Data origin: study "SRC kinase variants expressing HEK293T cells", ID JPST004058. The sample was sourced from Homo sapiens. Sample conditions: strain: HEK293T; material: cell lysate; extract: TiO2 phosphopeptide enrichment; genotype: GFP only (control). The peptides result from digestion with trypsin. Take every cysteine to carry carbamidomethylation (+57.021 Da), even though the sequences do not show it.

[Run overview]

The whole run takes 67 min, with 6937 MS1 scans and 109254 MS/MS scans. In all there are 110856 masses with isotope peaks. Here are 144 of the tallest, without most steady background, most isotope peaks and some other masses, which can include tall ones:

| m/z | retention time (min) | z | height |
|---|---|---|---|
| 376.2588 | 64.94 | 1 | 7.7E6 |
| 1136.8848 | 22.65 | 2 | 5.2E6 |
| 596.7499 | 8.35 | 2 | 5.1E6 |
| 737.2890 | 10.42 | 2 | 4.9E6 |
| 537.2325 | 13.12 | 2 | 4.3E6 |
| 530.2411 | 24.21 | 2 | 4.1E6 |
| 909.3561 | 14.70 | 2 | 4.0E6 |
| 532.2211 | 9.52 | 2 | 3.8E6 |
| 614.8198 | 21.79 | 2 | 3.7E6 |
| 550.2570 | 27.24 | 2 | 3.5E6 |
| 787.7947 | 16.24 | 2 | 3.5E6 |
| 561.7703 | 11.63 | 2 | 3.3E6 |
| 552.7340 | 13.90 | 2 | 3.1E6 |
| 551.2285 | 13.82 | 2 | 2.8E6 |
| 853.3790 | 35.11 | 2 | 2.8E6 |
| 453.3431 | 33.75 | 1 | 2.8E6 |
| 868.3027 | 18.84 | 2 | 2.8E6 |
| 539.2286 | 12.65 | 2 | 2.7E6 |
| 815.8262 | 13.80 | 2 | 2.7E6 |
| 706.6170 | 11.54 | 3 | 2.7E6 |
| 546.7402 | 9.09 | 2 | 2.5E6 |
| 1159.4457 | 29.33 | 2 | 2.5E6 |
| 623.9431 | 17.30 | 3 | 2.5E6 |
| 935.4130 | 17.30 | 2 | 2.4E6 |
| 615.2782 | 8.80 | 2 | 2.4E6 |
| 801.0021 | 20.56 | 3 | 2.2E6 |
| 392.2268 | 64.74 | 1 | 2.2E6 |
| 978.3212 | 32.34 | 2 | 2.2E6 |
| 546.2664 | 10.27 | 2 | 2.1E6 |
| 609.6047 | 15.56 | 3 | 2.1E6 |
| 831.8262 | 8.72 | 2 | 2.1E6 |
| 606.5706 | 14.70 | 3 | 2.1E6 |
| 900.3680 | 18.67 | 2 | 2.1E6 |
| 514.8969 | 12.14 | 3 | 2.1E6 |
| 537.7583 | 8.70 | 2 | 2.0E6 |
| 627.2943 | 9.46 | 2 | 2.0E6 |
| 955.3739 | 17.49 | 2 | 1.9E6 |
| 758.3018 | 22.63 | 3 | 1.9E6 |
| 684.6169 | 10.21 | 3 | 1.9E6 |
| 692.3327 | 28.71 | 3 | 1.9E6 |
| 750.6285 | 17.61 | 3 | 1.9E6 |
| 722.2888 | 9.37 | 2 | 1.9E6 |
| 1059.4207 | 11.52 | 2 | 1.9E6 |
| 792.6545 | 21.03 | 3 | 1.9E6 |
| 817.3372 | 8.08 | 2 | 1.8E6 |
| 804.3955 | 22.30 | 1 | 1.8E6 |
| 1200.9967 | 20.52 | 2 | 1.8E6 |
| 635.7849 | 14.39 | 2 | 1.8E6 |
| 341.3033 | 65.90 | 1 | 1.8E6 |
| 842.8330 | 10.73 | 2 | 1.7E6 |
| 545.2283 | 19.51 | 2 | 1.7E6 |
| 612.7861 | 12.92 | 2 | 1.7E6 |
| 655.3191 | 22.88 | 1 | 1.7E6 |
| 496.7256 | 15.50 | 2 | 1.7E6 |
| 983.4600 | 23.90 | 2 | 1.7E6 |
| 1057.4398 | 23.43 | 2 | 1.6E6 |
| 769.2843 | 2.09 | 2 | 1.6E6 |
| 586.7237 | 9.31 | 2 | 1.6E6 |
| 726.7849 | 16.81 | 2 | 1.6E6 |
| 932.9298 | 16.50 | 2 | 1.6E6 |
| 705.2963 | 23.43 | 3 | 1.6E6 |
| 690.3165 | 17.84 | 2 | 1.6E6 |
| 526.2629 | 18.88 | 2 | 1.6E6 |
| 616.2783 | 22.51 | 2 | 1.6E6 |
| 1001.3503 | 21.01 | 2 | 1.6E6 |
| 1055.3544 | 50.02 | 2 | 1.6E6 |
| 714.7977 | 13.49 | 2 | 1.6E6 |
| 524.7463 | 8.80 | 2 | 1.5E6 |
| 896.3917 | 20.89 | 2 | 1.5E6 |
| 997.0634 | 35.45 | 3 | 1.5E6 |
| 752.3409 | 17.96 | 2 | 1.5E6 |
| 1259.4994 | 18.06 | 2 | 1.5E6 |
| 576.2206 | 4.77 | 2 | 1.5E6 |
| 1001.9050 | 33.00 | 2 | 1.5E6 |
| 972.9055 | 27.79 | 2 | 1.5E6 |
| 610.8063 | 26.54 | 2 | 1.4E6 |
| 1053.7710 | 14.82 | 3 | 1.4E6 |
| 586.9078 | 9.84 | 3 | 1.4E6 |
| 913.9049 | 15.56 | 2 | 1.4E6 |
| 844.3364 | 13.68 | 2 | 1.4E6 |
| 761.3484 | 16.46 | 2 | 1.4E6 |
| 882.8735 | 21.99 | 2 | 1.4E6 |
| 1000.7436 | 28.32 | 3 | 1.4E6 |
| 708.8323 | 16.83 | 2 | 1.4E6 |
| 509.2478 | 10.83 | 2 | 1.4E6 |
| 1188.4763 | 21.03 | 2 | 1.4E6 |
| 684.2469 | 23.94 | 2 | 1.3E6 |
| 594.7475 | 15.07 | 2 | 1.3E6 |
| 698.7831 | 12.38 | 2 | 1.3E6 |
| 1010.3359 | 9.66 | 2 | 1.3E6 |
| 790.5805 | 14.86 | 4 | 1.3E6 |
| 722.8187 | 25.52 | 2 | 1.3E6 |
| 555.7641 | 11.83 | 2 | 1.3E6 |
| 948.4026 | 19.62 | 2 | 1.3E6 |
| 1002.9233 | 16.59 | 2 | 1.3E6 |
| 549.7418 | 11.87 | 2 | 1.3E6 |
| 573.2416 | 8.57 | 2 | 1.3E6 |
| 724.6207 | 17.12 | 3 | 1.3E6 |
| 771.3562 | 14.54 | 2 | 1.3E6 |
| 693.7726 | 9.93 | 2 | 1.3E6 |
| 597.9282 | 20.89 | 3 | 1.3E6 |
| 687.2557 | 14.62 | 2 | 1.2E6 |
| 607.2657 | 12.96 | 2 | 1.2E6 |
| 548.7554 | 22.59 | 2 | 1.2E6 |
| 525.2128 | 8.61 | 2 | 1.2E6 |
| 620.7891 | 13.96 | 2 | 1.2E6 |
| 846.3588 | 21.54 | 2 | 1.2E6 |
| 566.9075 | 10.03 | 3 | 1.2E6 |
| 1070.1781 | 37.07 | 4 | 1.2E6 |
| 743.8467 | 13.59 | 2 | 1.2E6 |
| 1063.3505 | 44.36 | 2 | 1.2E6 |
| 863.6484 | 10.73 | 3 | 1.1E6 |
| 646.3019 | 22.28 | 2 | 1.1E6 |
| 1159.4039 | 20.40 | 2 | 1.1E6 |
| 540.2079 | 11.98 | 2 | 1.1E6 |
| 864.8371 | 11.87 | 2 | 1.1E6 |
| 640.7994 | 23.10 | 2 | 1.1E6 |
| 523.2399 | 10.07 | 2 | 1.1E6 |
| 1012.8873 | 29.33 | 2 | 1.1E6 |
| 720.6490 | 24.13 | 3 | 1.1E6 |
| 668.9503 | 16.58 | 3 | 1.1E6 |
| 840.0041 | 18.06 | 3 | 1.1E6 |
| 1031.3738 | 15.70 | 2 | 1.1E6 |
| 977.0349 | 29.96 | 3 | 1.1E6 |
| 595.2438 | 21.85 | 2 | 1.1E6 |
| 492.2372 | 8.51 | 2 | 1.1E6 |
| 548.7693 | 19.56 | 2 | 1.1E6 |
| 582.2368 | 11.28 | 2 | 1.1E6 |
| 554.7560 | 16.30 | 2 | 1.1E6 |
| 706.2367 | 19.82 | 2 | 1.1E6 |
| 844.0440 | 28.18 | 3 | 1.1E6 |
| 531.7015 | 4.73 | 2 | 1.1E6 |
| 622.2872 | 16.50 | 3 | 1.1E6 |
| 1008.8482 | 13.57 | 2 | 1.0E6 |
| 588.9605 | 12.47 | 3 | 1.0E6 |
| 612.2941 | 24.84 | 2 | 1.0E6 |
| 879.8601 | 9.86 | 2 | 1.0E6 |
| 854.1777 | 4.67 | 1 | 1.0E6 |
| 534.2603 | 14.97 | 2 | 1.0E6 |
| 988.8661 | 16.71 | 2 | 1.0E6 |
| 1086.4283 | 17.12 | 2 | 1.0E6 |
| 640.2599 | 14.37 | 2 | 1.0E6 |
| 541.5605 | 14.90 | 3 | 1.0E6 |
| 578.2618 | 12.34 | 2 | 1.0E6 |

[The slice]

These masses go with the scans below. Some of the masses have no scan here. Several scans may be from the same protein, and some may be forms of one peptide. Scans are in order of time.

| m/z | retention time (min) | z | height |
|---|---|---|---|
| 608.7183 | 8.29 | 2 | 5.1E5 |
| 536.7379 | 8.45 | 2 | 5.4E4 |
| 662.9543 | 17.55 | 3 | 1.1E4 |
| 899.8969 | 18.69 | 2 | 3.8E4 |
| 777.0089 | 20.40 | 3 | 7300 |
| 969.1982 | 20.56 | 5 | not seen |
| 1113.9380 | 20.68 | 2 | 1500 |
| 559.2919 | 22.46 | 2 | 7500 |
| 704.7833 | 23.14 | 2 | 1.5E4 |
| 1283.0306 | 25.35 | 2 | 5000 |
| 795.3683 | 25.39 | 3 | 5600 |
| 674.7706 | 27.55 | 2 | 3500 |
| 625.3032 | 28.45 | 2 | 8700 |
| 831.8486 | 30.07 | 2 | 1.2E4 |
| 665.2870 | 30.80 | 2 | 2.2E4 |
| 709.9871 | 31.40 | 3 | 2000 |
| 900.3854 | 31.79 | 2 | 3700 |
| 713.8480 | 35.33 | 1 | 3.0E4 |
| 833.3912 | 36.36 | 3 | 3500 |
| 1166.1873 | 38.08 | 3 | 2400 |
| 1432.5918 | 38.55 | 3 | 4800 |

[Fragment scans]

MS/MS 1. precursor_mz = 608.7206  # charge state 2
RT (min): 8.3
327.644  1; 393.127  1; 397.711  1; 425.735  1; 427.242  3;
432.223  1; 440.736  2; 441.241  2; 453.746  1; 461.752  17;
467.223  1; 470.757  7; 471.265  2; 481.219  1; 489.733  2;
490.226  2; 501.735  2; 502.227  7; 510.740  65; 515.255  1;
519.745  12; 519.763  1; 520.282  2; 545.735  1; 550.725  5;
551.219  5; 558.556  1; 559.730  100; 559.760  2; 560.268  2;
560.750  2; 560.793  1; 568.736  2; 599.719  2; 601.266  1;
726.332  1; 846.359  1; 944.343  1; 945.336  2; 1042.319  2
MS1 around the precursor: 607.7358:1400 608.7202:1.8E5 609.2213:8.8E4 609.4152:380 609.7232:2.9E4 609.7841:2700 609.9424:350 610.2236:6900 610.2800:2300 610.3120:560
Best hit: S[Phospho]RS[Phospho]LS[Phospho]RDR
Confidence: very low, 35%
Fragment matches: 726.332 = y5+; 1042.319 = b7+; 393.127 = b3-H3PO4+; 944.343 = b7-H3PO4+; 559.730 = p-H3PO4++; 599.719 = p-H2O++

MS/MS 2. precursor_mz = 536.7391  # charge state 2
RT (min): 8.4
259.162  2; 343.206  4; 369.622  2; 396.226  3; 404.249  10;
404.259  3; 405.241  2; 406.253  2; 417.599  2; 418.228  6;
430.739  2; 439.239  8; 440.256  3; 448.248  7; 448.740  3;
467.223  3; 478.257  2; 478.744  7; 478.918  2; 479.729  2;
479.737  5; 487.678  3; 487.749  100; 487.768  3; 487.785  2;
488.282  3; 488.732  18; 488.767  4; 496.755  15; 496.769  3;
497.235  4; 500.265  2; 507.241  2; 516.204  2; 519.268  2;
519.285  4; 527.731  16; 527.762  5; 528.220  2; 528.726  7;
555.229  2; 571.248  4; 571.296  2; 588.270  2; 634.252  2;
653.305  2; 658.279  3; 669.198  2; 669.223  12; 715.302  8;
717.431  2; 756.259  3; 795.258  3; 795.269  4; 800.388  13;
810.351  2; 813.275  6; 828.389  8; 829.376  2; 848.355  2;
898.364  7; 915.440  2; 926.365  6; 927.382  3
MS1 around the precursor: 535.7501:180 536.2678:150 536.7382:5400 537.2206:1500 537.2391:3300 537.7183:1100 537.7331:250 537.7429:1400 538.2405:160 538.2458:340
Best hit: RTES[Phospho]DSGLK
Confidence: moderate, 65%
Alternative assignments: RT[Phospho]ESDSGLK (very low, 30%)
Fragment matches for the first candidate: 404.249 = y4+; 519.285 = y5+; 669.223 = b5+; 756.259 = b6+; 813.275 = b7+; 926.365 = b8+; 898.364 = y8-H2O+; 571.248 = b5-H3PO4+; 658.279 = b6-H3PO4+; 369.622 = b6-H2O++; 715.302 = b7-H3PO4+; 795.269 = b7-H2O+; 828.389 = b8-H3PO4+; 487.749 = p-H3PO4++; 527.731 = p-H2O++; 528.220 = p-NH3++

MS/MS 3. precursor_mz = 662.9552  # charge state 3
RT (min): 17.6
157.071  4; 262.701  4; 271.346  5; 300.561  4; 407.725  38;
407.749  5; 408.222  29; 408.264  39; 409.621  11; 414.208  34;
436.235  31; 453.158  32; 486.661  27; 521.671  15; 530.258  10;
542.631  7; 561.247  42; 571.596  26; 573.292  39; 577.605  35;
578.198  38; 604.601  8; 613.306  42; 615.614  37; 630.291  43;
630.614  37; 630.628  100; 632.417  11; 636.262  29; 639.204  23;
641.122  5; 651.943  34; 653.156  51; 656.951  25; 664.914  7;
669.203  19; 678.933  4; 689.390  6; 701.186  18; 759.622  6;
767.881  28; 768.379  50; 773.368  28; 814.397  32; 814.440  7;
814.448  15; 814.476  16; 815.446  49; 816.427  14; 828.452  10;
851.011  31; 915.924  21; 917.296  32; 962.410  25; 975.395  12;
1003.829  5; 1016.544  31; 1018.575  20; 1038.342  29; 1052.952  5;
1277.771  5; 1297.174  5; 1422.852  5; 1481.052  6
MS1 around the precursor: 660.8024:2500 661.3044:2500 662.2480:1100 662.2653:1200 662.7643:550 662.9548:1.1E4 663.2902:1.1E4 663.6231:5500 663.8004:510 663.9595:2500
Best hit: S[Phospho]ASQDCIETTPGAQEGKK
Confidence: low, 50%
Alternative assignments: SAS[Phospho]QDCIETTPGAQEGKK (very low, 10%)
Fragment matches for the first candidate: 814.440 = y8+; 407.725 = y8++; 1016.544 = y10+; 573.292 = y11++; 630.291 = p-H3PO4+++; 656.951 = p-H2O+++

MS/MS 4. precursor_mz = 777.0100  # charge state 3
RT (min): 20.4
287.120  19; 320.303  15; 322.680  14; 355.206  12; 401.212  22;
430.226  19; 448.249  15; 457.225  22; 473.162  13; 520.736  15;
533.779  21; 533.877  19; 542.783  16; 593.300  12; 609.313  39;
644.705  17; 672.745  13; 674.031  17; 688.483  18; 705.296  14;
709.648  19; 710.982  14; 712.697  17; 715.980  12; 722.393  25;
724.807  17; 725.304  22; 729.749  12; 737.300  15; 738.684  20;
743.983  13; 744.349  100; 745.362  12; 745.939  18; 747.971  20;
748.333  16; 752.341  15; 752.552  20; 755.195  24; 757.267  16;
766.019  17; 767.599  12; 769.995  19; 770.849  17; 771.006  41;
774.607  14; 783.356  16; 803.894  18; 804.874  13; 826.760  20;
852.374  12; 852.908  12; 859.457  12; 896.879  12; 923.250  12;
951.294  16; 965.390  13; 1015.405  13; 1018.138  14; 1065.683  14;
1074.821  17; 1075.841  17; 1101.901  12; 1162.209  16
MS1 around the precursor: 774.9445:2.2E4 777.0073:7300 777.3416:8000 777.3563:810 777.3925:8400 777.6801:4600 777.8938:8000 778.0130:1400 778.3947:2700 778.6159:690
Best hit: S[Phospho]PSGLRSPSES[Phospho]PQHIAHPER
Confidence: very low, 30%
Alternative assignments: S[Phospho]PSGLRS[Phospho]PSESPQHIAHPER (very low, 15%); SPSGLRS[Phospho]PSES[Phospho]PQHIAHPER (very low, 15%); SPS[Phospho]GLRSPSES[Phospho]PQHIAHPER (very low, 5%)
Fragment matches for the first candidate: 401.212 = y3+; 609.313 = y5+; 722.393 = y6+; 859.457 = y7+; 430.226 = y7++; 542.783 = y9++; 533.779 = y9-H2O++; 725.304 = y12-H2O++; 744.349 = p-H3PO4+++; 771.006 = p-H2O+++

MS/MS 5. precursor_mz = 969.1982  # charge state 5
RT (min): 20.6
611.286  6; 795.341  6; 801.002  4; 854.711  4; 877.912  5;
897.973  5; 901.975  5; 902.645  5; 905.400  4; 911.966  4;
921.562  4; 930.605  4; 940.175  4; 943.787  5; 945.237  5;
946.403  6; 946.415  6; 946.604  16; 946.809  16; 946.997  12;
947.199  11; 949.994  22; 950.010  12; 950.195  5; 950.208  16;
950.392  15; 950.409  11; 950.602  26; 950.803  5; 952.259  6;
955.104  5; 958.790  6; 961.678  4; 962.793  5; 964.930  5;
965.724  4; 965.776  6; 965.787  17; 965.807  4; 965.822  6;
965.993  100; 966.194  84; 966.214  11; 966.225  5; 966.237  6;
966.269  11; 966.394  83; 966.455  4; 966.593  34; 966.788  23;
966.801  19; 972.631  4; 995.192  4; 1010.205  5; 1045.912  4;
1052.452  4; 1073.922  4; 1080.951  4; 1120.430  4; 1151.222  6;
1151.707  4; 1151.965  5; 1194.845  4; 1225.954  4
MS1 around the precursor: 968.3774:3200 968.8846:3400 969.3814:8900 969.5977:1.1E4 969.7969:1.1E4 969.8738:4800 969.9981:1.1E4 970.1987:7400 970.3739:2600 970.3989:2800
Best hit: unassigned

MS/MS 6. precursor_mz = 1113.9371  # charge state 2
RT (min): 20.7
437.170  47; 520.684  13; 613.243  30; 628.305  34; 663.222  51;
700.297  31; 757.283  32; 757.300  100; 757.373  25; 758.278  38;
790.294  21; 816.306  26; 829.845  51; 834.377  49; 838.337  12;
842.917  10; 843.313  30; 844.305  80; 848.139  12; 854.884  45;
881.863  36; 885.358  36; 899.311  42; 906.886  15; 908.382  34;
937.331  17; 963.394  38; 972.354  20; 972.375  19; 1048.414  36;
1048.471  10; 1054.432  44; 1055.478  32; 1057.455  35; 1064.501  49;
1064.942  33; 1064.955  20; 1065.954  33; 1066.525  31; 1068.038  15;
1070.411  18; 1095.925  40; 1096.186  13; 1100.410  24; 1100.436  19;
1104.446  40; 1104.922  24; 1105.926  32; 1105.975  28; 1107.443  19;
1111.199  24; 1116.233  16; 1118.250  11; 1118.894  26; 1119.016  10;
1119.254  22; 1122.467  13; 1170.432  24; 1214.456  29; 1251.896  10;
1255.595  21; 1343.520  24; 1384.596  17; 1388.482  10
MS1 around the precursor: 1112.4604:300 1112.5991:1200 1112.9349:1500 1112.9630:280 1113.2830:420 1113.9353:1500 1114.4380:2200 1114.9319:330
Best hit: DADYSYEQQNQQGSMS[Phospho]PAK
Confidence: high, 95%
Fragment matches: 613.243 = y5+; 757.300 = y7+; 885.358 = y8+; 838.337 = y14++; 881.863 = y15++; 963.394 = y16++; 844.305 = b7+; 972.354 = b8+; 1100.410 = b9+; 1214.456 = b10+; 829.845 = y14-NH3++; 816.306 = a7+; 1064.942 = p-H3PO4++; 1104.922 = p-H2O++; 437.170 = int(ADYS)

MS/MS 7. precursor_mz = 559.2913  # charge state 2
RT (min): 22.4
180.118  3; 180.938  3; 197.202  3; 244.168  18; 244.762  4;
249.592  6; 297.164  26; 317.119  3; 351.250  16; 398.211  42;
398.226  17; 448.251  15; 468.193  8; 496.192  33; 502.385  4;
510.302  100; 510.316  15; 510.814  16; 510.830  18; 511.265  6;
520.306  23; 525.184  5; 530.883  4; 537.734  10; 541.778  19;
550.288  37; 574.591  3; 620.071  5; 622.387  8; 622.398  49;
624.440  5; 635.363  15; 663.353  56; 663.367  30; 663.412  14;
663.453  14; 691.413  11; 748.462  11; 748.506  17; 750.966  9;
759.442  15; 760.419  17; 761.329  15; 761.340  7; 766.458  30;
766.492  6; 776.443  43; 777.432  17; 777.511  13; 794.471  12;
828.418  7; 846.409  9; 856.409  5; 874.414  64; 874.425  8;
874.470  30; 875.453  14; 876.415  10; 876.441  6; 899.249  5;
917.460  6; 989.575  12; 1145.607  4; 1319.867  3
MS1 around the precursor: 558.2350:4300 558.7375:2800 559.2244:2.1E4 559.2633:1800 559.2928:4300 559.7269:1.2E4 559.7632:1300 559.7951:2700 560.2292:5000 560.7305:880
Best hit: RTAS[Phospho]PPALPK
Confidence: very low, 35%
Fragment matches: 244.168 = y2+; 622.387 = y6+; 496.192 = b4+; 761.340 = b7+; 874.414 = b8+; 691.413 = y7-H3PO4+; 398.211 = b4-H3PO4+; 663.353 = b7-H3PO4+; 776.443 = b8-H3PO4+; 856.409 = b8-H2O+; 510.302 = p-H3PO4++; 550.288 = p-H2O++

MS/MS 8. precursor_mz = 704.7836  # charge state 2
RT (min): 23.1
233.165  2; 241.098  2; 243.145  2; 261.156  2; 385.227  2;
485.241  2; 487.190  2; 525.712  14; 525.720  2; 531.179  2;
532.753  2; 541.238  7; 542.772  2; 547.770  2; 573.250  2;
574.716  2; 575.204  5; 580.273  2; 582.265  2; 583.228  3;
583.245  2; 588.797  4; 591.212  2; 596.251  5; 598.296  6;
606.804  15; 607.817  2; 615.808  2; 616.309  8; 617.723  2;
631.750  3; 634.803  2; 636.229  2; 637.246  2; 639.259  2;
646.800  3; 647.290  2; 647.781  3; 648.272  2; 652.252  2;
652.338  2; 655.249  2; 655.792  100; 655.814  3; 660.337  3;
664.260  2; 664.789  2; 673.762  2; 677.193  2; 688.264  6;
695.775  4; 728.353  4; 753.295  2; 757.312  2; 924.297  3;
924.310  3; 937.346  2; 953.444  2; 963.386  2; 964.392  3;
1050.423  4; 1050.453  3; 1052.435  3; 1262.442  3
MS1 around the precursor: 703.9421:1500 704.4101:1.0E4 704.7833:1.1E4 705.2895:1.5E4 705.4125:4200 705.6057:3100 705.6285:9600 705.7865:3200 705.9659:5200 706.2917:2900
Best hit: FLSHS[Phospho]TDS[Phospho]LNK
Confidence: high, 95%
Fragment matches: 541.238 = y4+; 757.312 = y6+; 924.310 = y7+; 531.179 = y8++; 261.156 = b2+; 485.241 = b4+; 652.252 = b5+; 753.295 = b6+; 574.716 = b9++; 1262.442 = b10+; 963.386 = y8-H3PO4+; 525.712 = y9-H3PO4++; 582.265 = y10-H3PO4++; 243.145 = b2-H2O+; 937.346 = b8-H3PO4+; 1050.423 = b9-H3PO4+; 525.720 = b9-H3PO4++; 233.165 = a2+; 655.792 = p-H3PO4++; 695.775 = p-H2O++

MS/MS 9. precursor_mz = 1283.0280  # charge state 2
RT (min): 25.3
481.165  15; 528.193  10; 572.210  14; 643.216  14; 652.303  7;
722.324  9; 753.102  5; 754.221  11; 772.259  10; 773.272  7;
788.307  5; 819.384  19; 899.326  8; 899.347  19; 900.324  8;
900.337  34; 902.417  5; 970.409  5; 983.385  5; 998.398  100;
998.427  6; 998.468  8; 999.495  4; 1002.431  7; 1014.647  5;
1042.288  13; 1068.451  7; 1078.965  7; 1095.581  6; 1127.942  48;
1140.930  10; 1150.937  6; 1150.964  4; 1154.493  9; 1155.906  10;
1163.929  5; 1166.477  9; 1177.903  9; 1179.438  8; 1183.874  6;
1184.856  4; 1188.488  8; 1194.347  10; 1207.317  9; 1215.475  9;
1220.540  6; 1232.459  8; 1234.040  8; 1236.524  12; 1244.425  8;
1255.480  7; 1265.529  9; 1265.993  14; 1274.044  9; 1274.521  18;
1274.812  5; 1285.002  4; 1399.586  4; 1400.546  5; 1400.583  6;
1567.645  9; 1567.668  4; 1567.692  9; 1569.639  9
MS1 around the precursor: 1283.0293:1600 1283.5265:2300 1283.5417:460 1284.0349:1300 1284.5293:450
Best hit: [Gln->pyro-Glu]-QENCGAQQVPAGPGTST[Phospho]PPSS[Phospho]PVR
Confidence: moderate, 65%
Alternative assignments: [Gln->pyro-Glu]-QENCGAQQVPAGPGTST[Phospho]PPS[Phospho]SPVR (very low, 10%); [Gln->pyro-Glu]-QENCGAQQVPAGPGTS[Phospho]TPPSS[Phospho]PVR (very low, 5%)
Fragment matches for the first candidate: 722.324 = y6+; 819.384 = y7+; 1188.488 = y10+; 1399.586 = y13+; 1567.645 = y15+; 643.216 = b6+; 899.326 = b8+; 998.398 = b9+; 1166.477 = b11+; 902.417 = y8-H3PO4+; 1154.493 = y22-NH3++; 970.409 = a9+; 1234.040 = p-H3PO4++; 1274.044 = p-H2O++; 1274.521 = p-NH3++; 900.324 = b8+ isotope; 1400.583 = y13+ isotope

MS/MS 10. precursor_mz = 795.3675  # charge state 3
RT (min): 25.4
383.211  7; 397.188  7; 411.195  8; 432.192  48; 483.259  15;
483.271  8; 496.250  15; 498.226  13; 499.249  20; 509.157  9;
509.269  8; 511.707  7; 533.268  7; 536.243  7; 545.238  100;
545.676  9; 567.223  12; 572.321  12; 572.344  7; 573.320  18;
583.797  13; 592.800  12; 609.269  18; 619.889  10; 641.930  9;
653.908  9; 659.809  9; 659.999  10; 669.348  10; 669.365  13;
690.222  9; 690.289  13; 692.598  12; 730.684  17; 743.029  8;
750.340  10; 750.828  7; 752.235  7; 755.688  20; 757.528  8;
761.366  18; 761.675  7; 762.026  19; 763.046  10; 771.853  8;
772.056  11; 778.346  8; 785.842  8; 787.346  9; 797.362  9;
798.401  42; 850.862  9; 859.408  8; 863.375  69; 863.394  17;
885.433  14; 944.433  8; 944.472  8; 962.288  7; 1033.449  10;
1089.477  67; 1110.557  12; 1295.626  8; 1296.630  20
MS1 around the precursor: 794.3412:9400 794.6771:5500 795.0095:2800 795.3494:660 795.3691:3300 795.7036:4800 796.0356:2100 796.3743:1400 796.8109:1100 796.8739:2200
Best hit: T[Phospho]NGVTLYPYQISQLM[Oxidation]TESSR
Confidence: very low, 10%
Alternative assignments: TNGVTLYPYQISQLM[Oxidation]T[Phospho]ESSR (very low, 10%); TNGVT[Phospho]LYPYQISQLM[Oxidation]TESSR (very low, 5%); TNGVTLYPYQISQLM[Oxidation]TES[Phospho]SR (very low, 5%)
Fragment matches for the first candidate: 1295.626 = y11+; 1089.477 = b9+; 411.195 = y7-H2O++

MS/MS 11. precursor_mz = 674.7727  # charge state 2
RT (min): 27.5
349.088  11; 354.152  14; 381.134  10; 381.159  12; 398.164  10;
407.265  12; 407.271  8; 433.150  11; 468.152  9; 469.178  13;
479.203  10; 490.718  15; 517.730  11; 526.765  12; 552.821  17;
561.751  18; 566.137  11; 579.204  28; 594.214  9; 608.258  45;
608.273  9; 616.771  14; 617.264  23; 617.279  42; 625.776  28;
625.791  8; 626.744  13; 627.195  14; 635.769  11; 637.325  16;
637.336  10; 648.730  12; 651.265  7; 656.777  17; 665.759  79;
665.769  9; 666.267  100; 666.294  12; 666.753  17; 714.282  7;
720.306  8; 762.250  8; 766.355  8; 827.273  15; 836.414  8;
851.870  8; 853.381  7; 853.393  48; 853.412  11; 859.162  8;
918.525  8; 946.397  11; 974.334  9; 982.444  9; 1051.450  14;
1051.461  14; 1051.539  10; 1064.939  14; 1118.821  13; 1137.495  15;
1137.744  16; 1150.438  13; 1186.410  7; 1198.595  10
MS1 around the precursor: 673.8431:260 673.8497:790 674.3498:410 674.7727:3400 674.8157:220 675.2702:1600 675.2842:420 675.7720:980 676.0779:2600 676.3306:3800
Best hit: QAS[Phospho]ESEDDFIK
Confidence: very high, 99%
Fragment matches: 407.265 = y3+; 637.325 = y5+; 766.355 = y6+; 853.393 = y7+; 982.444 = y8+; 1051.461 = y9-H3PO4+; 561.751 = y10-H3PO4++; 349.088 = b3-H2O+; 398.164 = b4-H3PO4+; 625.776 = p-H3PO4++; 665.759 = p-H2O++; 666.267 = p-NH3++

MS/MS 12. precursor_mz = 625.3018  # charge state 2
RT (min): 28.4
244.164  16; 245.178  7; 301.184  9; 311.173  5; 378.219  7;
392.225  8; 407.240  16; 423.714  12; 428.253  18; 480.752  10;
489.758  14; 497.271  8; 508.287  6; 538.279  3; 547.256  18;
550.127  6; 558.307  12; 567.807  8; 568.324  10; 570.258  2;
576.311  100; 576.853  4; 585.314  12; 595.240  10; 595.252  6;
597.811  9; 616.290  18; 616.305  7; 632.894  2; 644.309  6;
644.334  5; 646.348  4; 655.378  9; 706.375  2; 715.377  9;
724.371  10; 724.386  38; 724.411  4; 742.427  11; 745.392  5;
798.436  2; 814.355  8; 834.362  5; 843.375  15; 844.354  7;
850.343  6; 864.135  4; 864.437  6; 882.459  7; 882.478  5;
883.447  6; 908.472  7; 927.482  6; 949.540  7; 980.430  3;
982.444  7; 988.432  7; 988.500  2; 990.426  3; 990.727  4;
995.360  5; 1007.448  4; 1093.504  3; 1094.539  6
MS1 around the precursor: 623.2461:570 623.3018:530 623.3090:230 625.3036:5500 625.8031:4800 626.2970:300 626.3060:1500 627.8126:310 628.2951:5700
Best hit: GVLHTFS[Phospho]PSPK
Confidence: very high, 98%
Fragment matches: 244.164 = y2+; 428.253 = y4+; 595.252 = y5+; 843.375 = y7+; 980.430 = y8+; 1093.504 = y9+; 547.256 = y9++; 407.240 = b4+; 508.287 = b5+; 497.271 = y5-H3PO4+; 644.334 = y6-H3PO4+; 745.392 = y7-H3PO4+; 882.459 = y8-H3PO4+; 724.371 = b7-H3PO4+; 908.472 = b9-H3PO4+; 988.432 = b9-H2O+; 576.311 = p-H3PO4++; 616.290 = p-H2O++

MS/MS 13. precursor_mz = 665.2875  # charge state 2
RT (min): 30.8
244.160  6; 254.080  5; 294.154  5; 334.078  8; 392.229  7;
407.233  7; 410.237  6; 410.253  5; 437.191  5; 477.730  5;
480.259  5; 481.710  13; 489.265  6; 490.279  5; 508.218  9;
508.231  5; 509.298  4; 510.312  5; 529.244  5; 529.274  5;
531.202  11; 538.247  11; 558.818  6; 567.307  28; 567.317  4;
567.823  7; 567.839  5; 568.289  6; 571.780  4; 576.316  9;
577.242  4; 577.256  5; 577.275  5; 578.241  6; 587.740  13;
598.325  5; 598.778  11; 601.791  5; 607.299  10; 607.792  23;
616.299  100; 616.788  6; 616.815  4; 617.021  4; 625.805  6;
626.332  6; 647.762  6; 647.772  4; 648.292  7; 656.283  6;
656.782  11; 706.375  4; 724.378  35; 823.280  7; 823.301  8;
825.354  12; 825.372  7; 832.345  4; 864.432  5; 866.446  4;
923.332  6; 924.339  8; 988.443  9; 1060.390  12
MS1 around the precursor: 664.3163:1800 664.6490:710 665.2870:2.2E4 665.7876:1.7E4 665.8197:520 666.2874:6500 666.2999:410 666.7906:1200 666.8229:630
Relative to scan 12, this peptide measures about 79.97 Da heavier. Recurring here: that scan's b4+. Shifted by that mass: that scan's y4+ to 508.218, y7+ to 923.332, y8+ to 1060.390.
Best hit: GVLHTFS[Phospho]PS[Phospho]PK
Confidence: high, 90%
Alternative assignments: GVLHT[Phospho]FSPS[Phospho]PK (very low, 10%)
Fragment matches for the first candidate: 508.218 = y4+; 923.332 = y7+; 1060.390 = y8+; 407.233 = b4+; 410.237 = y4-H3PO4+; 577.242 = y5-H3PO4+; 825.354 = y7-H3PO4+; 481.710 = y8-H3PO4++; 538.247 = y9-H3PO4++; 578.241 = y9-H2O++; 490.279 = b5-H2O+; 724.378 = b7-H3PO4+; 988.443 = b9-H3PO4+; 616.299 = p-H3PO4++; 656.283 = p-H2O++; 656.782 = p-NH3++

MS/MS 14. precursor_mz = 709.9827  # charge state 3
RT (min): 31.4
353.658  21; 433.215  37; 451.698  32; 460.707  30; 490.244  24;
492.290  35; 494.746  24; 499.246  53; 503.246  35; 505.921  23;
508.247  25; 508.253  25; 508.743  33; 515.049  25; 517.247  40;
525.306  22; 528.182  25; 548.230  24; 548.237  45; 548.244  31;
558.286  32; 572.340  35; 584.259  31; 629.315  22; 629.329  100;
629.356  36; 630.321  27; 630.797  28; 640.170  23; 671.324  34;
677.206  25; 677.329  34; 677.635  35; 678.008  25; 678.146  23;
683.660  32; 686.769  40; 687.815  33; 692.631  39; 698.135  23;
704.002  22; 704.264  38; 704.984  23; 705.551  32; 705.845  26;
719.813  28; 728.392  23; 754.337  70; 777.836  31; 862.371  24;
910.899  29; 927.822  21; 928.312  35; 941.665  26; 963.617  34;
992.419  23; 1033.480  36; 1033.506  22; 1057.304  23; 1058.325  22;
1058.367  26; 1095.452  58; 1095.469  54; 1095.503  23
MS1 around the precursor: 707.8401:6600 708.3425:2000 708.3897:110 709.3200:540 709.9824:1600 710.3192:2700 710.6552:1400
Best hit: AHVEHMQSLPEDPLETS[Phospho]K
Confidence: low, 55%
Alternative assignments: AHVEHMQSLPEDPLET[Phospho]SK (very low, 35%)
Fragment matches for the first candidate: 754.337 = y6+; 1095.452 = y9+; 548.237 = y9++; 777.836 = y13++; 910.899 = y15++; 460.707 = b8++; 1033.480 = b9+; 517.247 = b9++; 687.815 = b12++; 499.246 = y9-H3PO4++; 451.698 = b8-H2O++; 508.247 = b9-H2O++; 508.743 = b9-NH3++; 677.329 = p-H3PO4+++

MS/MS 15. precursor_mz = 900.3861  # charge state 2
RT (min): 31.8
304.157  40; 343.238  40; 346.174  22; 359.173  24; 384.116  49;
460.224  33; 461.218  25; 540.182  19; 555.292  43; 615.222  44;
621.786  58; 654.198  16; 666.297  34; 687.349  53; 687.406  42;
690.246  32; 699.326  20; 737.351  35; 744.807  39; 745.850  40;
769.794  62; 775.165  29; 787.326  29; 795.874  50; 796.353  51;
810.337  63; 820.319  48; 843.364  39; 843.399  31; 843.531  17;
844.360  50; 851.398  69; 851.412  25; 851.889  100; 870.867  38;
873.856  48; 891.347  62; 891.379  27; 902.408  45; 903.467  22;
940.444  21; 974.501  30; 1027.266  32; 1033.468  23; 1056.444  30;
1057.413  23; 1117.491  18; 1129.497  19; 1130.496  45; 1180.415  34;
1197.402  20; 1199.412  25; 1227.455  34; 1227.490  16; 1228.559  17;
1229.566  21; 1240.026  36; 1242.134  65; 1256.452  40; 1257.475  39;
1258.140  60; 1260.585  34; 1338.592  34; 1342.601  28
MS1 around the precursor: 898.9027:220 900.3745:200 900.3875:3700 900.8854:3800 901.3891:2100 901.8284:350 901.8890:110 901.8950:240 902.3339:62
Best hit: NPFTLGDSS[Phospho]NPGQTER
Confidence: low, 40%
Alternative assignments: NPFTLGDS[Phospho]SNPGQTER (low, 40%); NPFT[Phospho]LGDSSNPGQTER (very low, 10%)
Fragment matches for the first candidate: 304.157 = y2+; 687.349 = y6+; 1227.455 = y11+; 843.364 = y15++; 359.173 = b3+; 460.224 = b4+; 1129.497 = y11-H3PO4+; 621.786 = y12-H3PO4++; 745.850 = y14-H3PO4++; 555.292 = b5-H2O+; 851.398 = p-H3PO4++; 891.379 = p-H2O++

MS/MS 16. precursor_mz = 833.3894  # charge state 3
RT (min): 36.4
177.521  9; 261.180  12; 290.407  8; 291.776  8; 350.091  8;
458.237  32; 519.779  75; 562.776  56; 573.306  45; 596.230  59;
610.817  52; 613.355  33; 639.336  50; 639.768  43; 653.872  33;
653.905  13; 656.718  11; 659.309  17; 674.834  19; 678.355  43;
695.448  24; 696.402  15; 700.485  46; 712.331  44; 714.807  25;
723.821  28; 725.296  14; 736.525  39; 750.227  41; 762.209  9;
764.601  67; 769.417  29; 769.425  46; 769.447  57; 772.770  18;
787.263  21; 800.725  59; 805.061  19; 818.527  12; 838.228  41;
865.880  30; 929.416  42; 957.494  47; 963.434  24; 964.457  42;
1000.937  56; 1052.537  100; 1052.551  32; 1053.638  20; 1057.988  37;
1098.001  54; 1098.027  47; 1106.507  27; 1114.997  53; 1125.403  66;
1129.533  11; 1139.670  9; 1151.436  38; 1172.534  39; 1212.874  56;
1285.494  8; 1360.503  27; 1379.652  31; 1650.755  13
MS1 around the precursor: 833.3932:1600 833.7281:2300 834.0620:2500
Best hit: GVLDLDRPGEPAGEES[Phospho]PGPLQER
Confidence: high, 90%
Fragment matches: 963.434 = y8+; 639.768 = y11++; 723.821 = y13++; 1000.937 = y18++; 1114.997 = y20++; 769.417 = b7+; 1052.537 = b10+; 610.817 = b12++; 639.336 = b13++; 1098.001 = b21++; 674.834 = y13-H3PO4++; 714.807 = y13-H2O++; 800.725 = p-H3PO4+++

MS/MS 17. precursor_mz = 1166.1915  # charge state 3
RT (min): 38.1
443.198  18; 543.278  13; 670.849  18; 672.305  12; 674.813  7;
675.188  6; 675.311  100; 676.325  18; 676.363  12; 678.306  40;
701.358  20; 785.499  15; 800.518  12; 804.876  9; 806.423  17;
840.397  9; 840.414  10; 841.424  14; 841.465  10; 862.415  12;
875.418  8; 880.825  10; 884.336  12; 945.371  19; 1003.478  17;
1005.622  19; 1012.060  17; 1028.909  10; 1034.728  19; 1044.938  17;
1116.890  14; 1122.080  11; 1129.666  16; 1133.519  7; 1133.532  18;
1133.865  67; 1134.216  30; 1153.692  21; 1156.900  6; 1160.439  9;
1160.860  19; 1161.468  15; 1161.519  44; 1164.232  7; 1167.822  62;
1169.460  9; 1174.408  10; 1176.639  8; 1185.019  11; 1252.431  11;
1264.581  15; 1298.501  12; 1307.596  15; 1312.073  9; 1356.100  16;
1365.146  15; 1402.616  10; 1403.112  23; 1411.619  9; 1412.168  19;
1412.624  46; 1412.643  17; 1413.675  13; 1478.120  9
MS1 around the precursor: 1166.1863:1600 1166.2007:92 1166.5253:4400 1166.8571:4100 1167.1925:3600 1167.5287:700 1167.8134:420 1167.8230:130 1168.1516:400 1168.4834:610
Best hit: KGEEVEPAPIVDSGTVSDQDS[Phospho]CLQSLPDCGVK
Confidence: low, 40%
Alternative assignments: KGEEVEPAPIVDSGTVS[Phospho]DQDSCLQSLPDCGVK (very low, 10%)
Fragment matches for the first candidate: 675.311 = y6+; 875.418 = y8+; 1003.478 = y9+; 1044.938 = y18++; 543.278 = b5+; 840.414 = b8+; 1411.619 = b26++; 1356.100 = y25-NH3++; 1402.616 = b26-H2O++; 1403.112 = b26-NH3++; 1133.532 = p-H3PO4+++; 1133.865 = p-H3PO4+++ isotope

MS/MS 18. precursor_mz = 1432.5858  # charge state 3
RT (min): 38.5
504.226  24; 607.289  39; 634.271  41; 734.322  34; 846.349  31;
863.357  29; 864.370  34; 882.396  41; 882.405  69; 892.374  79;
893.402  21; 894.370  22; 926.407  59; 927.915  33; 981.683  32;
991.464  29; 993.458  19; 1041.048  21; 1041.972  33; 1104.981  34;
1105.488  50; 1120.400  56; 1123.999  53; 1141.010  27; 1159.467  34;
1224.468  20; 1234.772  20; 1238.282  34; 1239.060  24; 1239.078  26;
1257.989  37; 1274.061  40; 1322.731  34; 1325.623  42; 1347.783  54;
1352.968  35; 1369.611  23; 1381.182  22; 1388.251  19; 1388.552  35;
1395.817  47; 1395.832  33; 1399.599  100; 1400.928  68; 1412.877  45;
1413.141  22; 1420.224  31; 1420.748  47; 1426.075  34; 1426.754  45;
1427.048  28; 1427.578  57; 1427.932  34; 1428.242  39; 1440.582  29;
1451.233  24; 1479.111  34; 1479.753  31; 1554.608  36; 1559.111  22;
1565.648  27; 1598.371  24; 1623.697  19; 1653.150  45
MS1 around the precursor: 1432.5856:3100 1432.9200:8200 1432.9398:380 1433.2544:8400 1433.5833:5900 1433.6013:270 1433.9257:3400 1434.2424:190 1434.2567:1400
Best hit: LSSSEETESTQCCPGS[Phospho]PVAQTESPCDLSSIVEEENTDR
Confidence: low, 40%
Alternative assignments: LSSSEETESTQCCPGSPVAQTES[Phospho]PCDLSSIVEEENTDR (very low, 10%)
Fragment matches for the first candidate: 634.271 = y5+; 892.374 = y7+; 882.396 = y15++; 1104.981 = y19++; 1479.111 = y26++; 1559.111 = y27++; 504.226 = b5+; 734.322 = b7+; 863.357 = b8+; 1105.488 = y19++ isotope

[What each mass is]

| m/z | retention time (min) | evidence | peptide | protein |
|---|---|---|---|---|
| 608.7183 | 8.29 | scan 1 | S[Phospho]RS[Phospho]LS[Phospho]RDR (only a guess) | SRSF3, if the peptide is right |
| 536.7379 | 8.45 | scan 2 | RTES[Phospho]DSGLK (site uncertain) | AKAP13 |
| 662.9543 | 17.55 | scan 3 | S[Phospho]ASQDCIETTPGAQEGKK (only a guess) | APBA2, if the peptide is right |
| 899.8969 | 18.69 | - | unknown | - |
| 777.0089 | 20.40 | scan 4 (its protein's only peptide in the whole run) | S[Phospho]PSGLRSPSES[Phospho]PQHIAHPER (only a guess) | ZFYVE26, if the peptide is right (rests on one peptide) |
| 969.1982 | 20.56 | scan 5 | unknown | - |
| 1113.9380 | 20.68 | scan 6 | DADYSYEQQNQQGSMS[Phospho]PAK | NR3C2 |
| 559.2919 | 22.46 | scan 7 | RTAS[Phospho]PPALPK (only a guess) | PRDM2, if the peptide is right |
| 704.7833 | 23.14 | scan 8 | FLSHS[Phospho]TDS[Phospho]LNK | AKAP13 |
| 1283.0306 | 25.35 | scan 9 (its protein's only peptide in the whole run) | [Gln->pyro-Glu]-QENCGAQQVPAGPGTST[Phospho]PPSS[Phospho]PVR (uncertain) | DUS3L, if the peptide is right (rests on one peptide) |
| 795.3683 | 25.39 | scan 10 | T[Phospho]NGVTLYPYQISQLM[Oxidation]TESSR (only a guess) | KIF26B, if the peptide is right |
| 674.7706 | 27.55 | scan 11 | QAS[Phospho]ESEDDFIK | UBN1 |
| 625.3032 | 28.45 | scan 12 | GVLHTFS[Phospho]PSPK | GATAD2A |
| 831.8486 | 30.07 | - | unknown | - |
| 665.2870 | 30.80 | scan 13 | GVLHTFS[Phospho]PS[Phospho]PK (site uncertain) | GATAD2A |
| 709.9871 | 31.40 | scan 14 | AHVEHMQSLPEDPLETS[Phospho]K (site uncertain) | PRDM2 |
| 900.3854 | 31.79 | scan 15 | NPFTLGDSS[Phospho]NPGQTER (site uncertain) | ZPR1 |
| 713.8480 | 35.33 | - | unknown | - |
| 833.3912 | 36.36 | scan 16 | GVLDLDRPGEPAGEES[Phospho]PGPLQER | KMT2B |
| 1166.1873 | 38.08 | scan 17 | KGEEVEPAPIVDSGTVSDQDS[Phospho]CLQSLPDCGVK (only a guess) | AKAP13, if the peptide is right |
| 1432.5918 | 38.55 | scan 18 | LSSSEETESTQCCPGS[Phospho]PVAQTESPCDLSSIVEEENTDR (only a guess) | AKAP13, if the peptide is right |

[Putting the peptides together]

- Scans 2 and 8: 2 peptides of A-kinase anchor protein 13 (AKAP13, Q12802). These scans cover residues 1925-1935 and 2495-2503 of its 2813 residues. Scans 17 and 18 may belong here too.